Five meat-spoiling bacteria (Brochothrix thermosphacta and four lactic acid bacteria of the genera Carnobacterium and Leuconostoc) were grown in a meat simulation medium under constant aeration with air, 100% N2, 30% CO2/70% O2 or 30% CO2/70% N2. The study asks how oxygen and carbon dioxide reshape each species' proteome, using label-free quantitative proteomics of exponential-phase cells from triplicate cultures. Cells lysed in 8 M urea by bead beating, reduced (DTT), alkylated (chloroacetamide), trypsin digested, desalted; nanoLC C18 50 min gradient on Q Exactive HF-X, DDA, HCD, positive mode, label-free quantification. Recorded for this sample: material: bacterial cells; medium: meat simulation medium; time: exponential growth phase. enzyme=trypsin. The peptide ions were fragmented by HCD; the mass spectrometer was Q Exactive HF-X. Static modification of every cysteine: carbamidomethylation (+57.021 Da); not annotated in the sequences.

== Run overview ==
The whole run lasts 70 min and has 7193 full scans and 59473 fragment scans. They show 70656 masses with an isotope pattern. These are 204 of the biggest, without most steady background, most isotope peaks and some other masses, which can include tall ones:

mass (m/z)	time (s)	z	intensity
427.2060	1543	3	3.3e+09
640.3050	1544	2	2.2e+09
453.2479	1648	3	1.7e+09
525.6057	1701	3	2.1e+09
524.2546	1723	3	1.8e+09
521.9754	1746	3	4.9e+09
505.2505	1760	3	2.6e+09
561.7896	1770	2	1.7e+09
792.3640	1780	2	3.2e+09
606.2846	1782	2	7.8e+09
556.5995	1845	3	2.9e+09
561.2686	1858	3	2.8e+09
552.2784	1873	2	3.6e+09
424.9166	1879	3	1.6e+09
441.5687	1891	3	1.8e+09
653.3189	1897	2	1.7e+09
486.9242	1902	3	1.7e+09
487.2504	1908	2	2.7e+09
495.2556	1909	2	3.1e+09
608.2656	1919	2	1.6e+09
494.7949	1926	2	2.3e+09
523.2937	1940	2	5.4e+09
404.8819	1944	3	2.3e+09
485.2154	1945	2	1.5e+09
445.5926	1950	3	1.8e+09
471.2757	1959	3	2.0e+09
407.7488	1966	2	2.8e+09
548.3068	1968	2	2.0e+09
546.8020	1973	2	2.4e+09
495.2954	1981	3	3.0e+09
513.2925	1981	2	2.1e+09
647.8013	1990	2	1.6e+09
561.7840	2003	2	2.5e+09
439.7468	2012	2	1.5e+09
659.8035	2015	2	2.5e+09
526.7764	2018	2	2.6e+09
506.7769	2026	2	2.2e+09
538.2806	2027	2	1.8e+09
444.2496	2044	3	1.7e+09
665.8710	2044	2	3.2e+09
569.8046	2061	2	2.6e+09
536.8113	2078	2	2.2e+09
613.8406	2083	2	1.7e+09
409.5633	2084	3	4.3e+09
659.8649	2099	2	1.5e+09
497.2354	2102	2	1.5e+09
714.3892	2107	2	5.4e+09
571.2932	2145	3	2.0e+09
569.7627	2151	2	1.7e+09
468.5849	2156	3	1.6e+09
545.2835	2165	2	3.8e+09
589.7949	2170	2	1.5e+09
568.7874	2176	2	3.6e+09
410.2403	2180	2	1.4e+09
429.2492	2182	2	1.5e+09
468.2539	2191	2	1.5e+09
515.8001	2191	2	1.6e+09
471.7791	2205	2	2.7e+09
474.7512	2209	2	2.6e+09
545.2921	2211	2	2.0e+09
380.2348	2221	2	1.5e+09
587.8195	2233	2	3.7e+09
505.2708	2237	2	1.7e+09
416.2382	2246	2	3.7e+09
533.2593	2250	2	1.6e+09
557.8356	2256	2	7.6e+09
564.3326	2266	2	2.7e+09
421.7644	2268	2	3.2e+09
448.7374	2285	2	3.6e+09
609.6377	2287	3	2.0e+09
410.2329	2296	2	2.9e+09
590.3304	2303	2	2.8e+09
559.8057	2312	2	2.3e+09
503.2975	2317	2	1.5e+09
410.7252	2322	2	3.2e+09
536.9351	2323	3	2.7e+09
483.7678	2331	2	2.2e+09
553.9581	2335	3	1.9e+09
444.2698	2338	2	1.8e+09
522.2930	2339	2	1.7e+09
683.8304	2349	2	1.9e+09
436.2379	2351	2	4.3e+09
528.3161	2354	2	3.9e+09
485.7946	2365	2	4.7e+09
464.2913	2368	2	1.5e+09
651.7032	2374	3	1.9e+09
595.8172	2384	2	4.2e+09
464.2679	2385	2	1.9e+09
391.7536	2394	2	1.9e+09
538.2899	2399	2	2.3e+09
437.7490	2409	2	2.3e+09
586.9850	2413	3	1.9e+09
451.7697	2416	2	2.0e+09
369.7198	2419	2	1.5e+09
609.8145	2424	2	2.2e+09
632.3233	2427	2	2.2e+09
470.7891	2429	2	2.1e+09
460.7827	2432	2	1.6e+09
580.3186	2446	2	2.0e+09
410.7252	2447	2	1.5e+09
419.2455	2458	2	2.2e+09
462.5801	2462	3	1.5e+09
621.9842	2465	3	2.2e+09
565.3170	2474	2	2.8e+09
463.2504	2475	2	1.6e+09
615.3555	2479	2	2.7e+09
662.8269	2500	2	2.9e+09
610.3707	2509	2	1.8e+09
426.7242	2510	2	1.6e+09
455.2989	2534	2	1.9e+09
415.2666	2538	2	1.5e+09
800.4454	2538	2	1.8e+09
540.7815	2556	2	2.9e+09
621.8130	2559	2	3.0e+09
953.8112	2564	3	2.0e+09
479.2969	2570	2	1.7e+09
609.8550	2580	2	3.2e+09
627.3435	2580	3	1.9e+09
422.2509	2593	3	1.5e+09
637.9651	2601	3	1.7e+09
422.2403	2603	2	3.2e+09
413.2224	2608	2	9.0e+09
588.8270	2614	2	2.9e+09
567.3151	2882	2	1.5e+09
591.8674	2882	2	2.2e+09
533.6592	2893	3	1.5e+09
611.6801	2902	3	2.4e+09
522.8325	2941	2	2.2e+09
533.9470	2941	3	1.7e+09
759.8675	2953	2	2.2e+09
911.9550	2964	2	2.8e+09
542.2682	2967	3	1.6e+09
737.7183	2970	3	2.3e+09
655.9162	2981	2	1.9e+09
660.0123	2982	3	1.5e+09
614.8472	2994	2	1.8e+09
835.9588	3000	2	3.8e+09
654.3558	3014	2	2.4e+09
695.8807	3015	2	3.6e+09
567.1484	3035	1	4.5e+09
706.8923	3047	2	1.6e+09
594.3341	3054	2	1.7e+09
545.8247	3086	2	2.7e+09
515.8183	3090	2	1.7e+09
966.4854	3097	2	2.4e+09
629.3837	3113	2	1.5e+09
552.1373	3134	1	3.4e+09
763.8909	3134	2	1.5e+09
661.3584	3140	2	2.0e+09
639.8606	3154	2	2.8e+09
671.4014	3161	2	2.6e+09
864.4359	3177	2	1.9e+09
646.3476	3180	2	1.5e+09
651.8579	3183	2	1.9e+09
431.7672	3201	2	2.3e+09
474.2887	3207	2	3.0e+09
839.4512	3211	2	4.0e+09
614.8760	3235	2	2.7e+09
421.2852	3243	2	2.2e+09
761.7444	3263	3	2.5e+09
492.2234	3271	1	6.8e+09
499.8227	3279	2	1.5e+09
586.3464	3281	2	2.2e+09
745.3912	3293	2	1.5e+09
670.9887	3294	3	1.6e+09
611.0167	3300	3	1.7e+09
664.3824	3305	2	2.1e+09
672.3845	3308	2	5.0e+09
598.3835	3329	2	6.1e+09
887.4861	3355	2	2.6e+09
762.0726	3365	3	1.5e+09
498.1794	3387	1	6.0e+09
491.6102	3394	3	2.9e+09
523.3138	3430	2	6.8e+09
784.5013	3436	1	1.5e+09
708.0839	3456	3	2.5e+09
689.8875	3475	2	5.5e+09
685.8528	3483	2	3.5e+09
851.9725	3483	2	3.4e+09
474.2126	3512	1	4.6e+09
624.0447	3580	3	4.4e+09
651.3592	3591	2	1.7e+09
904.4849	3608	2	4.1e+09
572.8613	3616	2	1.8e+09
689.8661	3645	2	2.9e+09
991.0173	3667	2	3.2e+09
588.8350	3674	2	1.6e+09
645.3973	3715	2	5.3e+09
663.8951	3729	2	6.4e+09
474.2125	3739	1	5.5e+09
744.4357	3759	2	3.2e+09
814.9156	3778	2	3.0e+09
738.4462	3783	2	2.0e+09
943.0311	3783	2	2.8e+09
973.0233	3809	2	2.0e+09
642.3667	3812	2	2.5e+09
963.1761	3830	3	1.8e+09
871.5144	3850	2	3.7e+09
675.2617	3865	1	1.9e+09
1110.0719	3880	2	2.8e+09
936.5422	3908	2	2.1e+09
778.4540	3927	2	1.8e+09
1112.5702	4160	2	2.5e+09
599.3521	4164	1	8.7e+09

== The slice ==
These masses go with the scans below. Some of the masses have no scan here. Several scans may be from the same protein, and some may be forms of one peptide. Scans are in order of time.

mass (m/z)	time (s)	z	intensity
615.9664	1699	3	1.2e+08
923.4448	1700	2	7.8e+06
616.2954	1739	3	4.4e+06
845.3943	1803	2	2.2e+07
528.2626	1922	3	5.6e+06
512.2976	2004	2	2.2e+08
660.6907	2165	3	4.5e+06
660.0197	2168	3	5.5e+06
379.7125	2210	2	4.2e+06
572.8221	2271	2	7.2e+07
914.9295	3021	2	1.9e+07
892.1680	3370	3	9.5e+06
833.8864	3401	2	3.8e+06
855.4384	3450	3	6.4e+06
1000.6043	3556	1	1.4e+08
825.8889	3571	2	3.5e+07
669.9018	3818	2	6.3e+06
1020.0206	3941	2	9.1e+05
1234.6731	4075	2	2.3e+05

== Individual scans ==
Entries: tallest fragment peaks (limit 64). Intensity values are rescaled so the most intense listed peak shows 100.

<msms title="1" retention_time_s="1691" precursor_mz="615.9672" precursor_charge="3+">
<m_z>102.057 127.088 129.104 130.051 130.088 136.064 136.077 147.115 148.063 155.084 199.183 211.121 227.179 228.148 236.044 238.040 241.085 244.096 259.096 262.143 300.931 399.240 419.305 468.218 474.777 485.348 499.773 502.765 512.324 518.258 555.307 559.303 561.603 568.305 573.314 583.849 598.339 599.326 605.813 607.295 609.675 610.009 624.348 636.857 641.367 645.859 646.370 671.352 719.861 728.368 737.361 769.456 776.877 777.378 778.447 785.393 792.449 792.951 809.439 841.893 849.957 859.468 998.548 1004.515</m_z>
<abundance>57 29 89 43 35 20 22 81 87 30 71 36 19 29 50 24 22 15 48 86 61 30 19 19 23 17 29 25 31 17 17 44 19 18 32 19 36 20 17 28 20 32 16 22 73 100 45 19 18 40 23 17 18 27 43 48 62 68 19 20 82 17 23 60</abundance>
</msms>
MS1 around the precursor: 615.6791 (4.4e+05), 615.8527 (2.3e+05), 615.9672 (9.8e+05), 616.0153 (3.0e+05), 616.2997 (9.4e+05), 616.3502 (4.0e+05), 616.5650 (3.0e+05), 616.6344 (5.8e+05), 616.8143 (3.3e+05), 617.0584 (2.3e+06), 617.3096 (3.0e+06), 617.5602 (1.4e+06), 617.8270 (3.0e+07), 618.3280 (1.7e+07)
Fragment matches:
mz,ion
148.063,y1
641.367,b5
102.057,immonium E
785.393,b13++
259.096,y2-H2O
130.051,y1-H2O
728.368,b12++
512.324,b4
399.240,b3
499.773,b8++
127.088,b2-NH3++
777.378,b13-NH3++ isotope
998.548,b8
671.352,b11++
776.877,b13-NH3++
719.861,b12-NH3++
605.813,b10-NH3++
769.456,b6
624.348,b5-NH3
Match: RIELEKNDQTNNNEE - confident, 99%
Protein: Transcriptional regulator (CKN69_04690, A0A5F0MVG4)

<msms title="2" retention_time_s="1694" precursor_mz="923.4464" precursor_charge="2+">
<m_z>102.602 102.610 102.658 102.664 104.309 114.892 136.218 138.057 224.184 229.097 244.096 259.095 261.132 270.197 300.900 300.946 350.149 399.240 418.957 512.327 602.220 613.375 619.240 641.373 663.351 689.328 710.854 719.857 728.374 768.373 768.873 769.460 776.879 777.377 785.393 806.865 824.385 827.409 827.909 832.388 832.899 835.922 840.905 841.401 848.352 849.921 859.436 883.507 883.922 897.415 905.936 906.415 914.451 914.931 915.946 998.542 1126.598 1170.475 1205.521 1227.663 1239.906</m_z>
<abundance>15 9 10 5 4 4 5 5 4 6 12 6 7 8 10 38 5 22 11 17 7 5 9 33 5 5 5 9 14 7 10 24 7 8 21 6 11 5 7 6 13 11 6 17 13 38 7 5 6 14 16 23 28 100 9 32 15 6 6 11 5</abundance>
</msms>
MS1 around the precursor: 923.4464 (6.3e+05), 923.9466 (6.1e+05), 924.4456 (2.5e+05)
The same neutral mass as scan 1, at another charge and at about the same time. Recurring here: that scan's b3, b4, b5, b6, b8, b12++ and b13++.
Fragment matches:
mz,ion
914.931,prec-NH3++
849.921,b14++
641.373,b5
998.542,b8
914.451,prec-H2O++
769.460,b6
399.240,b3
785.393,b13++
841.401,b14-NH3++
512.327,b4
1126.598,b9
728.374,b12++
848.352,y7
244.096,internal DQ
1227.663,b10
619.240,y5
719.857,b12-NH3++
777.377,b13-NH3++ isotope
270.197,b2
602.220,y5-NH3
776.879,b13-NH3++
1205.521,y10
259.095,y2-H2O
229.097,internal NN
840.905,b14-H2O++
883.507,b7
613.375,a5
Match: RIELEKNDQTNNNEE - confident, 99%
Protein: Transcriptional regulator (CKN69_04690, A0A5F0MVG4)

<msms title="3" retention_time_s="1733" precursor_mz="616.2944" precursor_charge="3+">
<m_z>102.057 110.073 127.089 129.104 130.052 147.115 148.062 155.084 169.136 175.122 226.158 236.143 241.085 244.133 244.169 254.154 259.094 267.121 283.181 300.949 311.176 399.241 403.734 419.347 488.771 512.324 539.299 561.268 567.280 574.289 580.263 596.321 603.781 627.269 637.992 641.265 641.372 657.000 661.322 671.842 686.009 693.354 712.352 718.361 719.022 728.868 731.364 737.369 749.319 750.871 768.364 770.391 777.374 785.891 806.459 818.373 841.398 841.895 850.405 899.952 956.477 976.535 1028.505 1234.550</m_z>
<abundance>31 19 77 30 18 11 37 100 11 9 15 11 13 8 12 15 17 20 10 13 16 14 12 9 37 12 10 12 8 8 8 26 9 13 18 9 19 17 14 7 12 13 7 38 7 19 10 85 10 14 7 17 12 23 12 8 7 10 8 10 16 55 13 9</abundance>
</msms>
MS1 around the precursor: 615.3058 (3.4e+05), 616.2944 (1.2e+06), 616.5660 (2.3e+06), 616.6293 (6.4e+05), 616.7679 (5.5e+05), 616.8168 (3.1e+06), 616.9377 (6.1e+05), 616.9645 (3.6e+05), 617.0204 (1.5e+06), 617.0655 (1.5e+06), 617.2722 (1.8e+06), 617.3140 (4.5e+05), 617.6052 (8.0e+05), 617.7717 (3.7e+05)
Fragment matches:
mz,ion
127.089,b2-NH3++
148.062,y1
102.057,immonium E
785.891,b13++
641.372,b5
130.052,y1-H2O
259.094,y2-H2O
399.241,b3
777.374,b13-NH3++
512.324,b4
841.895,b14-NH3++
850.405,b14++
841.398,b14-H2O++
Match: RIELEKNDQTNNDEE - probable, 90%
Protein: Transcriptional regulator (CKN69_04690, A0A5F0MVG4) (or a close relative)

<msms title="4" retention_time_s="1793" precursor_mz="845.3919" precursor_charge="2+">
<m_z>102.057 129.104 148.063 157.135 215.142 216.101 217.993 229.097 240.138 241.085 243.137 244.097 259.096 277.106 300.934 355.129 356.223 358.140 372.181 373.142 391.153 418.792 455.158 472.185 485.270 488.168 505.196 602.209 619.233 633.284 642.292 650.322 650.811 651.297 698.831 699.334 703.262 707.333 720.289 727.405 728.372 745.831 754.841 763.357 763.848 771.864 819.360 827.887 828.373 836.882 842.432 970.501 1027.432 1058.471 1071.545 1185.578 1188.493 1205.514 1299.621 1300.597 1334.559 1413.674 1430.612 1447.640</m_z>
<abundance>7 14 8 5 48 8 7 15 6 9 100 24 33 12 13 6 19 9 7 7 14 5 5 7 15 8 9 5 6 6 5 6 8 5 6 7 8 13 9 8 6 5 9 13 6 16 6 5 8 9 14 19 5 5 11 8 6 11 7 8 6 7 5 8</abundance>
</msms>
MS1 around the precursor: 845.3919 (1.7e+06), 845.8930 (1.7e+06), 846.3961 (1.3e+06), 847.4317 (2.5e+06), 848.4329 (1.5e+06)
Relative to scan 2, this peptide measures about 156.11 Da lighter. Recurring here: scan 2's y5 and y10. Moved by the same mass: scan 2's b3 to 243.137 (b2 here), b4 to 356.223 (b3 here), b5 to 485.270 (b4 here), b7 to 727.405 (b6 here), b8 to 842.432 (b7 here).
Fragment matches:
mz,ion
243.137,b2
215.142,a2
259.096,y2-H2O
244.097,internal DQ
970.501,b8
356.223,b3
771.864,b13++
229.097,internal NN
485.270,b4
391.153,y3
842.432,b7
763.357,b13-NH3++
707.333,b12++
277.106,y2
1205.514,y10
1071.545,b9
720.289,y6
358.140,internal NDQ
836.882,prec-NH3++
505.196,y4
1185.578,b10
727.405,b6
488.168,y4-NH3
703.262,y6-NH3
216.101,internal TN
148.063,y1
1447.640,y12
1299.621,b11
1413.674,b12
472.185,internal NNNE
699.334,b12-NH3++ isotope
373.142,y3-H2O
102.057,immonium E
372.181,internal ELE
650.322,b11++
698.831,b12-NH3++
619.233,y5
1188.493,y10-NH3
1334.559,y11
1430.612,y12-NH3
602.209,y5-NH3
Match: IELEKNDQTNNNEE - confident, 99%
Protein: Transcriptional regulator (CKN69_04690, A0A5F0MVG4)

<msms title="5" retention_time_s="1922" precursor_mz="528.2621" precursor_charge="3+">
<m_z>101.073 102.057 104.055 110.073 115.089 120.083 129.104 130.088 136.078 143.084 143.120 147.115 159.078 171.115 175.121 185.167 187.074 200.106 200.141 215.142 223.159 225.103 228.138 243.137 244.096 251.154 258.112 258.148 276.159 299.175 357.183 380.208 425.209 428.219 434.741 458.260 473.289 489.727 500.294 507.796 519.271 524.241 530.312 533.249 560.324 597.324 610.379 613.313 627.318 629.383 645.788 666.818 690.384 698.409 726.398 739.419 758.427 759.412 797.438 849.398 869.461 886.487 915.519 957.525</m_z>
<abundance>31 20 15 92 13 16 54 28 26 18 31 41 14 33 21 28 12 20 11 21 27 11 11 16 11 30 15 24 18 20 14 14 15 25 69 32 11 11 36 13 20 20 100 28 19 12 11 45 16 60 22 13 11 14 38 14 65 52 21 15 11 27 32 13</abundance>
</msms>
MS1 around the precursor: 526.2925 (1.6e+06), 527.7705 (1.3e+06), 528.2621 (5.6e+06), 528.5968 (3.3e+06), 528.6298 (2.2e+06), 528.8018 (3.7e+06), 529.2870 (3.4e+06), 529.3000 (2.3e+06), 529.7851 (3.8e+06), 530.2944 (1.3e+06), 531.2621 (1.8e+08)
Fragment matches:
mz,ion
110.073,immonium H
129.104,y1-H2O
147.115,y1
101.073,immonium Q
251.154,b2
533.249,b9++
130.088,y1-NH3
223.159,a2
258.148,y2-H2O
102.057,immonium E
524.241,b9-H2O++
276.159,y2
120.083,immonium F
425.209,b7++
666.818,y11++
597.324,b5
489.727,b8++
Match: HLAQFHDESIEEK - confident, 99%
Protein: tRNA(Met) cytidine acetate ligase (tmcAL, A0A7Z8G4C6)
Probable co-eluting peptide: VAQEVGANLR (2+), giving b2 171.115, y1 175.121, b3 299.175, b4 428.219, y4 473.289, y5 530.312, y6 629.383, y7 758.427, y8 886.487, y9 957.525

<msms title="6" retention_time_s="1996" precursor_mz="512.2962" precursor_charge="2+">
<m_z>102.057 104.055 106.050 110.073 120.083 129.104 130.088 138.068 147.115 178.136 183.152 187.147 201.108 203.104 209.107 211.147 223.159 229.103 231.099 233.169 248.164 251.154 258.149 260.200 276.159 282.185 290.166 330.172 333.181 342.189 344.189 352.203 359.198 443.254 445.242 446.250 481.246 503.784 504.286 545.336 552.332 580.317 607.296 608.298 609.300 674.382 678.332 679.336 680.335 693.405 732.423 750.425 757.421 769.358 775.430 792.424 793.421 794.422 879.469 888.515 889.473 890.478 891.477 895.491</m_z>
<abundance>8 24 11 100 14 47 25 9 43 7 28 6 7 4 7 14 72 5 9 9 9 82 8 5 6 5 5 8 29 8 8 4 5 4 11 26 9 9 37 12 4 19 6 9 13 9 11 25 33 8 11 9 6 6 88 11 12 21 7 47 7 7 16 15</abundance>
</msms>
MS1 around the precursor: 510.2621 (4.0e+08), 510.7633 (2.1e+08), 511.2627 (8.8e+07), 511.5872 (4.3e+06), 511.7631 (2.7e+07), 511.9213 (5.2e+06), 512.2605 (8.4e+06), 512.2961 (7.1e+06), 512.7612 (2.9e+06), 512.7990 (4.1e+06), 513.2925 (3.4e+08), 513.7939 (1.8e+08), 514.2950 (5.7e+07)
Fragment matches:
mz,ion
147.115,y1
130.088,y1-NH3
895.491,y7
732.423,y6
503.784,prec-NH3++
248.164,y2
Match: KYEELLTK - probable, 90%
Protein: YceG-like family protein (CKN69_12285, A0A7Z8G4D5)

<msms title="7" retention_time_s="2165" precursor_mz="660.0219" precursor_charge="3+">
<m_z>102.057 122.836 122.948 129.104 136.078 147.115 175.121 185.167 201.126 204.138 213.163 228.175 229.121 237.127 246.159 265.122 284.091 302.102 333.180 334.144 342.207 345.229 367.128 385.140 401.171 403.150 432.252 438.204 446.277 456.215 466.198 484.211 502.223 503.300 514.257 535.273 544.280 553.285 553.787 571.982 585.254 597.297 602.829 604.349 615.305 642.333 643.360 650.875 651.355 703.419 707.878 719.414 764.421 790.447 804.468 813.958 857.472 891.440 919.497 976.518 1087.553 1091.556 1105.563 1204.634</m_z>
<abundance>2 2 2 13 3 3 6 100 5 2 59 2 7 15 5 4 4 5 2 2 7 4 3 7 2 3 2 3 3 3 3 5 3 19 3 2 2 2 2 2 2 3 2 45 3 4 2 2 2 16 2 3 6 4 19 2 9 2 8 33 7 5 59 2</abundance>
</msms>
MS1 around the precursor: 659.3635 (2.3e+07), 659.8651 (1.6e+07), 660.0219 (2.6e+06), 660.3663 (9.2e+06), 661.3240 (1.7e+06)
Fragment matches:
mz,ion
237.127,a2
857.472,y16++
175.121,y1
764.421,y14++
246.159,y2
265.122,b2
790.447,y8
719.414,y7
136.078,immonium Y
707.878,y13++
334.144,b3-H2O
102.057,immonium E
571.982,y16+++
643.360,y12++
813.958,y15++
Match: TYSVIEKETHASTATIAR - probable, 90%
Protein: Transcriptional regulator (CKN69_04690, A0A5F0MVG4)
Probable co-eluting peptide: LVEGDTVTGTVAR (2+), giving b2 213.163, b3 342.207, y3 345.229, y4 446.277, y5 503.300, b5 514.257, y6 604.349, b6 615.305, y7 703.419, y8 804.468, y9 919.497, y10 976.518, y11 1105.563, y12 1204.634

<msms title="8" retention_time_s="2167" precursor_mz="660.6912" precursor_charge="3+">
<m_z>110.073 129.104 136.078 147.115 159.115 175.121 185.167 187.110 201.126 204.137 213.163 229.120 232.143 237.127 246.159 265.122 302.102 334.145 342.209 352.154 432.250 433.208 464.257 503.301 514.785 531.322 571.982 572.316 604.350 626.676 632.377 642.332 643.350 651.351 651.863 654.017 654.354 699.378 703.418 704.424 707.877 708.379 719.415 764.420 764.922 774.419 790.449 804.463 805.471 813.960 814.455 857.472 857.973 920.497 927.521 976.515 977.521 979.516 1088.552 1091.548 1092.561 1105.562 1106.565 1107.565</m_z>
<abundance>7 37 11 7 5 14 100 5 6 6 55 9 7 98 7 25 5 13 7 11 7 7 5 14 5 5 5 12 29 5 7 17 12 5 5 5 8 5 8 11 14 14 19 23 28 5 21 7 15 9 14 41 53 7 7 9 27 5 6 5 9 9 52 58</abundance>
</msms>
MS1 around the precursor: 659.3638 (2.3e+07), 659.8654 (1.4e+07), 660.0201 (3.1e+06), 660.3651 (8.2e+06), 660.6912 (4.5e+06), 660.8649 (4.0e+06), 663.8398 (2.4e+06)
Fragment matches:
mz,ion
237.127,a2
857.973,y16++ isotope
857.472,y16++
764.922,y14++ isotope
265.122,b2
764.420,y14++
790.449,y8
719.415,y7
708.379,y13++ isotope
707.877,y13++
175.121,y1
814.455,y15++ isotope
334.145,b3-H2O
643.350,y12++
572.316,y16+++ isotope
136.078,immonium Y
352.154,b3
813.960,y15++
654.354,prec-H2O+++ isotope
632.377,y6
110.073,immonium H
246.159,y2
927.521,y9
342.209,internal VIE
514.785,y10++
464.257,y9++
571.982,y16+++
654.017,prec-H2O+++
Match: TYSVIEKETHASTATIAR at M+2 - confident, 99%
Protein: Transcriptional regulator (CKN69_04690, A0A5F0MVG4)

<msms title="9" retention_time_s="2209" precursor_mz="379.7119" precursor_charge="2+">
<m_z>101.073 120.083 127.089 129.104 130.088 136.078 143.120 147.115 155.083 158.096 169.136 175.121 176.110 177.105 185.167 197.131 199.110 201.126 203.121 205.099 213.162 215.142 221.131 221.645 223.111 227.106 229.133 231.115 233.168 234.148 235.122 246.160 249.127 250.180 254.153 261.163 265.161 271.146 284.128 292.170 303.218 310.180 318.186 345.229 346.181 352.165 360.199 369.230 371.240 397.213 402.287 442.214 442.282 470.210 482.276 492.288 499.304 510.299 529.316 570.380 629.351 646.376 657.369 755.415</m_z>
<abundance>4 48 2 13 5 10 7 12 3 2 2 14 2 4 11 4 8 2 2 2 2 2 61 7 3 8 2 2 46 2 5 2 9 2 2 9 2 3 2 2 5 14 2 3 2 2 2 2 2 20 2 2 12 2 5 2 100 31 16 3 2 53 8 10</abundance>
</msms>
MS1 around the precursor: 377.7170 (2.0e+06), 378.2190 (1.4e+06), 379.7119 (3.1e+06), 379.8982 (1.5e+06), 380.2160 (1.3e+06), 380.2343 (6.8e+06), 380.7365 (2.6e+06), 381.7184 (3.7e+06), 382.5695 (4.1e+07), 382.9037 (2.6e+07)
Fragment matches: none
Match: no reliable match

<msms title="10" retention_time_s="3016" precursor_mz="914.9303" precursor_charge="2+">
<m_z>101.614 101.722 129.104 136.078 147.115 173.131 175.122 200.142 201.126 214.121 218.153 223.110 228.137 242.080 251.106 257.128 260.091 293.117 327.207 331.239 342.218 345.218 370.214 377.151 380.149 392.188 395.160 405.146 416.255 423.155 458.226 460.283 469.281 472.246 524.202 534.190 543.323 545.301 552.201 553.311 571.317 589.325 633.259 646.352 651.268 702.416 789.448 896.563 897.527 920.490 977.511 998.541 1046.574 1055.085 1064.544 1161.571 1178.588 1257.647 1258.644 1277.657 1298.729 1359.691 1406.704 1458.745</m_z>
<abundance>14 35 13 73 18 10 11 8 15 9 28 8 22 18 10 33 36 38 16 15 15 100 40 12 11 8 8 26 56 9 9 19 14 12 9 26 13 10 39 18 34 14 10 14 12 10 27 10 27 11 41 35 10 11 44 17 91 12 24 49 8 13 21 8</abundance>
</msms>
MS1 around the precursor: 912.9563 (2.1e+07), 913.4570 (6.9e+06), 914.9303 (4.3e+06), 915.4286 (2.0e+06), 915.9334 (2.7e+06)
Fragment matches:
mz,ion
1178.588,y11
136.078,immonium Y
1277.657,y12
1064.544,y10
977.511,y9
552.201,b5
293.117,internal YE
260.091,b3
571.317,y5-H2O
218.153,y2
789.448,y7
534.190,b5-H2O
405.146,b4-H2O
1406.704,y13
460.283,y4
242.080,b3-H2O
147.115,y1
1161.571,y11-NH3
201.126,y2-NH3
331.239,y3
589.325,y5
129.104,y1-H2O
651.268,b6
380.149,internal SYE
920.490,y8
633.259,b6-H2O
251.106,internal SY
702.416,y6
423.155,b4
214.121,internal VN
223.110,internal SY-CO
395.160,a4
392.188,internal YEV
200.142,y2-H2O
Match: DGSYEVNSGMSLEEIAK - confident, 99%
Protein: YceG-like family protein (CKN69_12285, A0A7Z8G4D5)

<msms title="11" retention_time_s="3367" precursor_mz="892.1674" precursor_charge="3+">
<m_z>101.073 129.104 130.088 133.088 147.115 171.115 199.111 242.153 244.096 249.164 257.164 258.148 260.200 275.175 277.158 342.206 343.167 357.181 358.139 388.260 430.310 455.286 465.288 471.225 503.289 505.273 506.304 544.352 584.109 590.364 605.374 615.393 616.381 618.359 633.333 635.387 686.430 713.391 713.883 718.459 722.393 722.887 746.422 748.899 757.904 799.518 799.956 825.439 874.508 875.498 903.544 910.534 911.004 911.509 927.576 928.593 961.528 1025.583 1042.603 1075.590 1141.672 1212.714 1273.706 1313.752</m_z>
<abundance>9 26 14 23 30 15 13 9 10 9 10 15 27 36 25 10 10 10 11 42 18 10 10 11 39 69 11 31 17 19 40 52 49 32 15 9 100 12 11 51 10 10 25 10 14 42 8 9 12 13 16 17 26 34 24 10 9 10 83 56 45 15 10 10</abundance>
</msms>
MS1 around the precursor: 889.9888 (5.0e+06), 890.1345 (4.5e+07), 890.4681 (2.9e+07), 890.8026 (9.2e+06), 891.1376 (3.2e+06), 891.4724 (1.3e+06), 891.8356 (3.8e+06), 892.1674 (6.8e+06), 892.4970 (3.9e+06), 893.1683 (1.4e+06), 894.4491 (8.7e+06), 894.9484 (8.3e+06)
Fragment matches:
mz,ion
686.430,y7
1042.603,y10
1075.590,b10
615.393,y6
718.459,b6
1141.672,y11
799.518,y8
605.374,b5
544.352,y5
147.115,y1
260.200,y2
129.104,y1-H2O
927.576,y9
430.310,y4
903.544,b8
1212.714,y12
171.115,internal IG
130.088,y1-NH3
757.904,b15-H2O++
199.111,internal PT
506.304,b4
358.139,internal GQGD
244.096,internal DQ
1273.706,b12
357.181,internal DQL
722.887,b14-NH3++
1025.583,y10-NH3
1313.752,y13
343.167,internal VDQ
722.393,b14-H2O++
242.153,internal QL
101.073,immonium Q
799.956,y16++
Match: KYTLVIGQGDPTSTAVDQLAANGIIK at M+1 - confident, 99%
Protein: YceG-like family protein (CKN69_12285, A0A7Z8G4D5)

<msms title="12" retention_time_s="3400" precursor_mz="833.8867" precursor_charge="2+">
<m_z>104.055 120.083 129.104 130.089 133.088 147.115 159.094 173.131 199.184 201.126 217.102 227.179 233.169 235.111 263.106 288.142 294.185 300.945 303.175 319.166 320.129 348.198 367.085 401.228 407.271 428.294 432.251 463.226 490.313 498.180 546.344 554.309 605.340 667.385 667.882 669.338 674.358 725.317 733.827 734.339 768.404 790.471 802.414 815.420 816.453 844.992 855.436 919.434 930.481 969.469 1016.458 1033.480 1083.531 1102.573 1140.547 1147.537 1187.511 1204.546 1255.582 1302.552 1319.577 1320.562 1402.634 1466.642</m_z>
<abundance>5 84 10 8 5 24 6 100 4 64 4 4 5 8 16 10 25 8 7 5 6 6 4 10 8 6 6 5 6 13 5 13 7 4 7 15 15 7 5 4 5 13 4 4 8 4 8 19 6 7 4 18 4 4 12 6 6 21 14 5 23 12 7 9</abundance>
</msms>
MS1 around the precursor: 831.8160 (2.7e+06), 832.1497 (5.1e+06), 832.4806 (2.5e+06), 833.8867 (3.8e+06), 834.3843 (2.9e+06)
Fragment matches:
mz,ion
173.131,a2
120.083,immonium F
201.126,b2
294.185,y2
147.115,y1
1319.577,y11
1204.546,y10
919.434,y7
1033.480,y8
263.106,internal FD
669.338,y5
1255.582,y11-CH4SO
554.309,y4
1140.547,y10-CH4SO
129.104,y1-H2O
1466.642,y12
130.089,y1-NH3
235.111,internal FD-CO
855.436,y7-CH4SO
407.271,y3
605.340,y5-CH4SO
725.317,y12-NH3++
320.129,internal FDG
348.198,b3
490.313,y4-CH4SO
1187.511,y10-NH3
733.827,y12++
1302.552,y11-NH3
768.404,y6-CH4SO
104.055,immonium M
463.226,b4
1016.458,y8-NH3
1083.531,y9-CH4SO
Match: SLFDGNNSYDM(ox)LFK - confident, 99%
Protein: Transcriptional regulator (CKN69_04690, A0A5F0MVG4)

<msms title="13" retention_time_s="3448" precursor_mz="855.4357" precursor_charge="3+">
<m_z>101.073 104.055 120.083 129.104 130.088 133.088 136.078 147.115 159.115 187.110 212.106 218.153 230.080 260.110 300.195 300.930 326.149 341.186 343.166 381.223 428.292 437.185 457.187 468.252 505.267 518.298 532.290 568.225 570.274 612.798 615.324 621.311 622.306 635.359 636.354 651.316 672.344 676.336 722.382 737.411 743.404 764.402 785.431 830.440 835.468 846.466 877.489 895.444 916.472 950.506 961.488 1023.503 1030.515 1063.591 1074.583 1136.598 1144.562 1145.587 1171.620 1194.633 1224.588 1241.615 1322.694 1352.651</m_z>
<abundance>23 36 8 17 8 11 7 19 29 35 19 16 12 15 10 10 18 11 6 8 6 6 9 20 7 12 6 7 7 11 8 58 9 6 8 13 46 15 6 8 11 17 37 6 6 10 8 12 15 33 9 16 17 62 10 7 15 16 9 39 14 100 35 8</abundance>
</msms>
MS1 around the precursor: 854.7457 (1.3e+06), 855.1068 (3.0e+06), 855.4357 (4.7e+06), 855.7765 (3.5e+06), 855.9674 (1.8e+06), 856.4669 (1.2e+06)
Fragment matches:
mz,ion
1241.615,y11
1063.591,b10
621.311,y11++
672.344,y6
1194.633,b11
785.431,y7
104.055,immonium M
187.110,b2
1322.694,b12
950.506,b9
159.115,a2
101.073,immonium Q
468.252,y4
147.115,y1
212.106,internal PN
326.149,internal THS
1030.515,y9
129.104,y1-H2O
218.153,y2
676.336,y12-H2O++
916.472,y8
1144.562,y10
260.110,internal MQ
1224.588,y11-NH3
651.316,internal PTHSID
612.798,y11-NH3++
300.195,b3
381.223,y3
1352.651,y12-NH3
615.324,y5
130.088,y1-NH3
120.083,immonium F
570.274,internal PNNML
136.078,immonium Y
635.359,b6
Match: SVLPTHSIDLMQPNNMLGFSYAK at M+1 - probable, 95%
Protein: tRNA(Met) cytidine acetate ligase (tmcAL, A0A7Z8G4C6)

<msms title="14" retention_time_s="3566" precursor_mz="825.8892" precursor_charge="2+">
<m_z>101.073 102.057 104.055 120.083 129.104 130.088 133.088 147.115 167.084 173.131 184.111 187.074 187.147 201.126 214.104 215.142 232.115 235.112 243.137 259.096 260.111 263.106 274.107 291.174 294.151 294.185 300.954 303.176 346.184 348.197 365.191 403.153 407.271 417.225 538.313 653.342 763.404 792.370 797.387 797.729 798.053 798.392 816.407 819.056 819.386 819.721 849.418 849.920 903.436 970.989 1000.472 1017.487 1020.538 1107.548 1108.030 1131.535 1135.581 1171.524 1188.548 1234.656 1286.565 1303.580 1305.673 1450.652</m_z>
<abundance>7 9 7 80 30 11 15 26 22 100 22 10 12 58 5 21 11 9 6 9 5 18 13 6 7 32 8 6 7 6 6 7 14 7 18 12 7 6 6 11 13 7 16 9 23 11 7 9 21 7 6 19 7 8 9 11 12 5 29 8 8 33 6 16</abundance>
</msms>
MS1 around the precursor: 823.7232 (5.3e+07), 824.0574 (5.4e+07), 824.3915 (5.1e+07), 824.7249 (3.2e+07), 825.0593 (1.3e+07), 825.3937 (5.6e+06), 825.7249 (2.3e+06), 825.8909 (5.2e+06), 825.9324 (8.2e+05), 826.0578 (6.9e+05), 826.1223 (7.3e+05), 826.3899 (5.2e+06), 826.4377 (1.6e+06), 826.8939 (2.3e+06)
Compared with scan 12, this peptide measures about 16.00 Da lighter. Shared peaks include scan 12's b2, b3, y1, y2 and y3. Shifted by that mass: that scan's y4 to 538.313, y5 to 653.342, y7 to 903.436, y8 to 1017.487, y10 to 1188.548.
Fragment matches:
mz,ion
173.131,a2
120.083,immonium F
201.126,b2
1303.580,y11
294.185,y2
129.104,y1-H2O
1188.548,y10
147.115,y1
903.436,y7
1017.487,y8
263.106,internal FD
538.313,y4
816.407,y6
1450.652,y12
407.271,y3
653.342,y5
130.088,y1-NH3
1131.535,y9
235.112,internal FD-CO
1286.565,y11-NH3
104.055,immonium M
798.392,y6-H2O
348.197,b3
1171.524,y10-NH3
Match: SLFDGNNSYDMLFK - confident, 99%
Protein: Transcriptional regulator (CKN69_04690, A0A5F0MVG4)
Probable co-eluting peptide: TLMAVDSAVMVIDSAK (2+), giving b2 215.142, b3 346.184, b4 417.225, y11 1135.581, y12 1234.656

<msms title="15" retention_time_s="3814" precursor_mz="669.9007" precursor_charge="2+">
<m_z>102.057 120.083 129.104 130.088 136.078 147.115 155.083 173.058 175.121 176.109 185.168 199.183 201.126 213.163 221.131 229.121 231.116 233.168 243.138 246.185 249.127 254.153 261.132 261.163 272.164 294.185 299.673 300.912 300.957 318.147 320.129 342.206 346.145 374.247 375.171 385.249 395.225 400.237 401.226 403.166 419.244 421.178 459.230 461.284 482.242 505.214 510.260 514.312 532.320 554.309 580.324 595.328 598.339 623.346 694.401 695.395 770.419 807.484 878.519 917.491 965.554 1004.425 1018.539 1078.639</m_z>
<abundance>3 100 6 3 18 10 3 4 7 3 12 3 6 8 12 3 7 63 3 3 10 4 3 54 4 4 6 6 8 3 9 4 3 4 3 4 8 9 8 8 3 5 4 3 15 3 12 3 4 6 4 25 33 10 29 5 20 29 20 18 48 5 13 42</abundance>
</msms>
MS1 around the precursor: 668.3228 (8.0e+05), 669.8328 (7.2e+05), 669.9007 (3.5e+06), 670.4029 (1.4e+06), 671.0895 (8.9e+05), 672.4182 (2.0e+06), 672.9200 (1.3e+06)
Fragment matches:
mz,ion
120.083,immonium F
233.168,a2
261.163,b2
965.554,y9
1078.639,y10
807.484,y7
694.401,y6
595.328,y5
878.519,y8
136.078,immonium Y
482.242,y4
185.168,internal LV-CO
213.163,internal LV
175.121,y1
201.126,internal LS
272.164,internal LSA
532.320,b5
254.153,internal LSA-H2O
374.247,b3
385.249,internal LLSA
514.312,b5-H2O
461.284,b4
Match: FLLSALVLSGYR - confident, 99%
Protein: YceG-like family protein (CKN69_12285, A0A7Z8G4D5)

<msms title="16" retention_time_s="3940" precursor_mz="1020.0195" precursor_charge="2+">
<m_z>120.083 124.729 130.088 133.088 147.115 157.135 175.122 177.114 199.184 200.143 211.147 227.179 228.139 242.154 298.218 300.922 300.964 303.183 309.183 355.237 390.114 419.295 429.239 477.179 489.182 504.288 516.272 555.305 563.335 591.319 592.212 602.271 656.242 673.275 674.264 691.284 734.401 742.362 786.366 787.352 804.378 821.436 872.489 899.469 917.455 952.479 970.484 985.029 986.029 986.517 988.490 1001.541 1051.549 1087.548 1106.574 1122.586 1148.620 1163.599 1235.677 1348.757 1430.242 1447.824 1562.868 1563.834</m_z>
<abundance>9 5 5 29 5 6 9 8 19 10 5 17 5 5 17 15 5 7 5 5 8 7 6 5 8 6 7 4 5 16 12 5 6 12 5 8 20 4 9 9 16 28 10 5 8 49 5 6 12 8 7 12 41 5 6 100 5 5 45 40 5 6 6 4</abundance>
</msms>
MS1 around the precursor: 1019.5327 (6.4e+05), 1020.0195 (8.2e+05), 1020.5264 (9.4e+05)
Fragment matches:
mz,ion
1122.586,y10
952.479,y8
1235.677,y11
1051.549,y9
1348.757,y12
821.436,y7
734.401,y6
199.184,internal LI-CO
227.179,internal LI
298.218,internal LIA
804.378,b7
592.212,b5
673.275,b6-H2O
175.122,y1
786.366,b7-H2O
120.083,immonium F
787.352,b7-NH3
917.455,b8
489.182,internal NCDV
691.284,b6
390.114,internal NCD
988.490,b9
303.183,y2
1447.824,y13
1562.868,y14
242.154,internal LQ
1087.548,b10
563.335,y4
674.264,b6-NH3
970.484,b9-H2O
477.179,b4
Match: TTNCDVLIAVMSGNFLQR - confident, 99%
Protein: tRNA(Met) cytidine acetate ligase (tmcAL, A0A7Z8G4C6)

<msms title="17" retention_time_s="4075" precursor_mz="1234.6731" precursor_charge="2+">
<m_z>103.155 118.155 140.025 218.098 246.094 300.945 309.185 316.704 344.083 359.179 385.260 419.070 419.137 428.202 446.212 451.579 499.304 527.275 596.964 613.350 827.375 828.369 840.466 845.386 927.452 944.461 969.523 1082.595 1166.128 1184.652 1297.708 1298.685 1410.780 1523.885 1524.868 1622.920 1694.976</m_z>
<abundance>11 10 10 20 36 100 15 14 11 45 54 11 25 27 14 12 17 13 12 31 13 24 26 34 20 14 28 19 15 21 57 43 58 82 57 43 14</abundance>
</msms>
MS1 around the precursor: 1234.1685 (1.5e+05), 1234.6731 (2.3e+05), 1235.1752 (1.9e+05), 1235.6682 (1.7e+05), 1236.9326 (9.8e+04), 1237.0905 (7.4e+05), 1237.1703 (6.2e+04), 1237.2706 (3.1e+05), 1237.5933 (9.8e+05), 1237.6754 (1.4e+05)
Fragment matches: none
Match: no confident match

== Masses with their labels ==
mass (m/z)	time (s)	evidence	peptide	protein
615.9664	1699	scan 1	RIELEKNDQTNNNEE	Transcriptional regulator (A0A5F0MVG4)
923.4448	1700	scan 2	RIELEKNDQTNNNEE	Transcriptional regulator (A0A5F0MVG4)
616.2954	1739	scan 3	RIELEKNDQTNNDEE	Transcriptional regulator (A0A5F0MVG4) (or a close relative)
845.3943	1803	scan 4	IELEKNDQTNNNEE	Transcriptional regulator (A0A5F0MVG4)
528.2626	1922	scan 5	HLAQFHDESIEEK	tmcAL
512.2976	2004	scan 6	KYEELLTK	YceG-like family protein (A0A7Z8G4D5)
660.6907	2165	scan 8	TYSVIEKETHASTATIAR at M+2	Transcriptional regulator (A0A5F0MVG4)
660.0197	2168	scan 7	TYSVIEKETHASTATIAR	Transcriptional regulator (A0A5F0MVG4)
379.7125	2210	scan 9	unlabelled	-
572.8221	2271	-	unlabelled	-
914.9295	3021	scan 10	DGSYEVNSGMSLEEIAK	YceG-like family protein (A0A7Z8G4D5)
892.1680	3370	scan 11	KYTLVIGQGDPTSTAVDQLAANGIIK at M+1	YceG-like family protein (A0A7Z8G4D5)
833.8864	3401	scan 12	SLFDGNNSYDM(ox)LFK	Transcriptional regulator (A0A5F0MVG4)
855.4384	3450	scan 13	SVLPTHSIDLMQPNNMLGFSYAK at M+1	tmcAL
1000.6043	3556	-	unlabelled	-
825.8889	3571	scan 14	SLFDGNNSYDMLFK	Transcriptional regulator (A0A5F0MVG4)
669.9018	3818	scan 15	FLLSALVLSGYR	YceG-like family protein (A0A7Z8G4D5)
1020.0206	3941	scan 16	TTNCDVLIAVMSGNFLQR	tmcAL
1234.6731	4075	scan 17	unlabelled	-

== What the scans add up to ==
- Scans 1, 2, 3, 4, 7, 8, 12 and 14: 5 peptides of Transcriptional regulator (CKN69_04690, A0A5F0MVG4). These scans cover residues 58-75 and 79-107 of its 107 residues. 1 of the peptides could also come from a close relative.
- Scans 5, 13 and 16: 3 peptides of tRNA(Met) cytidine acetate ligase (tmcAL, A0A7Z8G4C6). These scans cover residues 27-44, 148-170 and 187-199 of its 394 residues.
- Scans 6, 10, 11 and 15: 4 peptides of YceG-like family protein (CKN69_12285, A0A7Z8G4D5). These scans cover residues 13-24, 58-65, 107-132 and 152-168 of its 174 residues.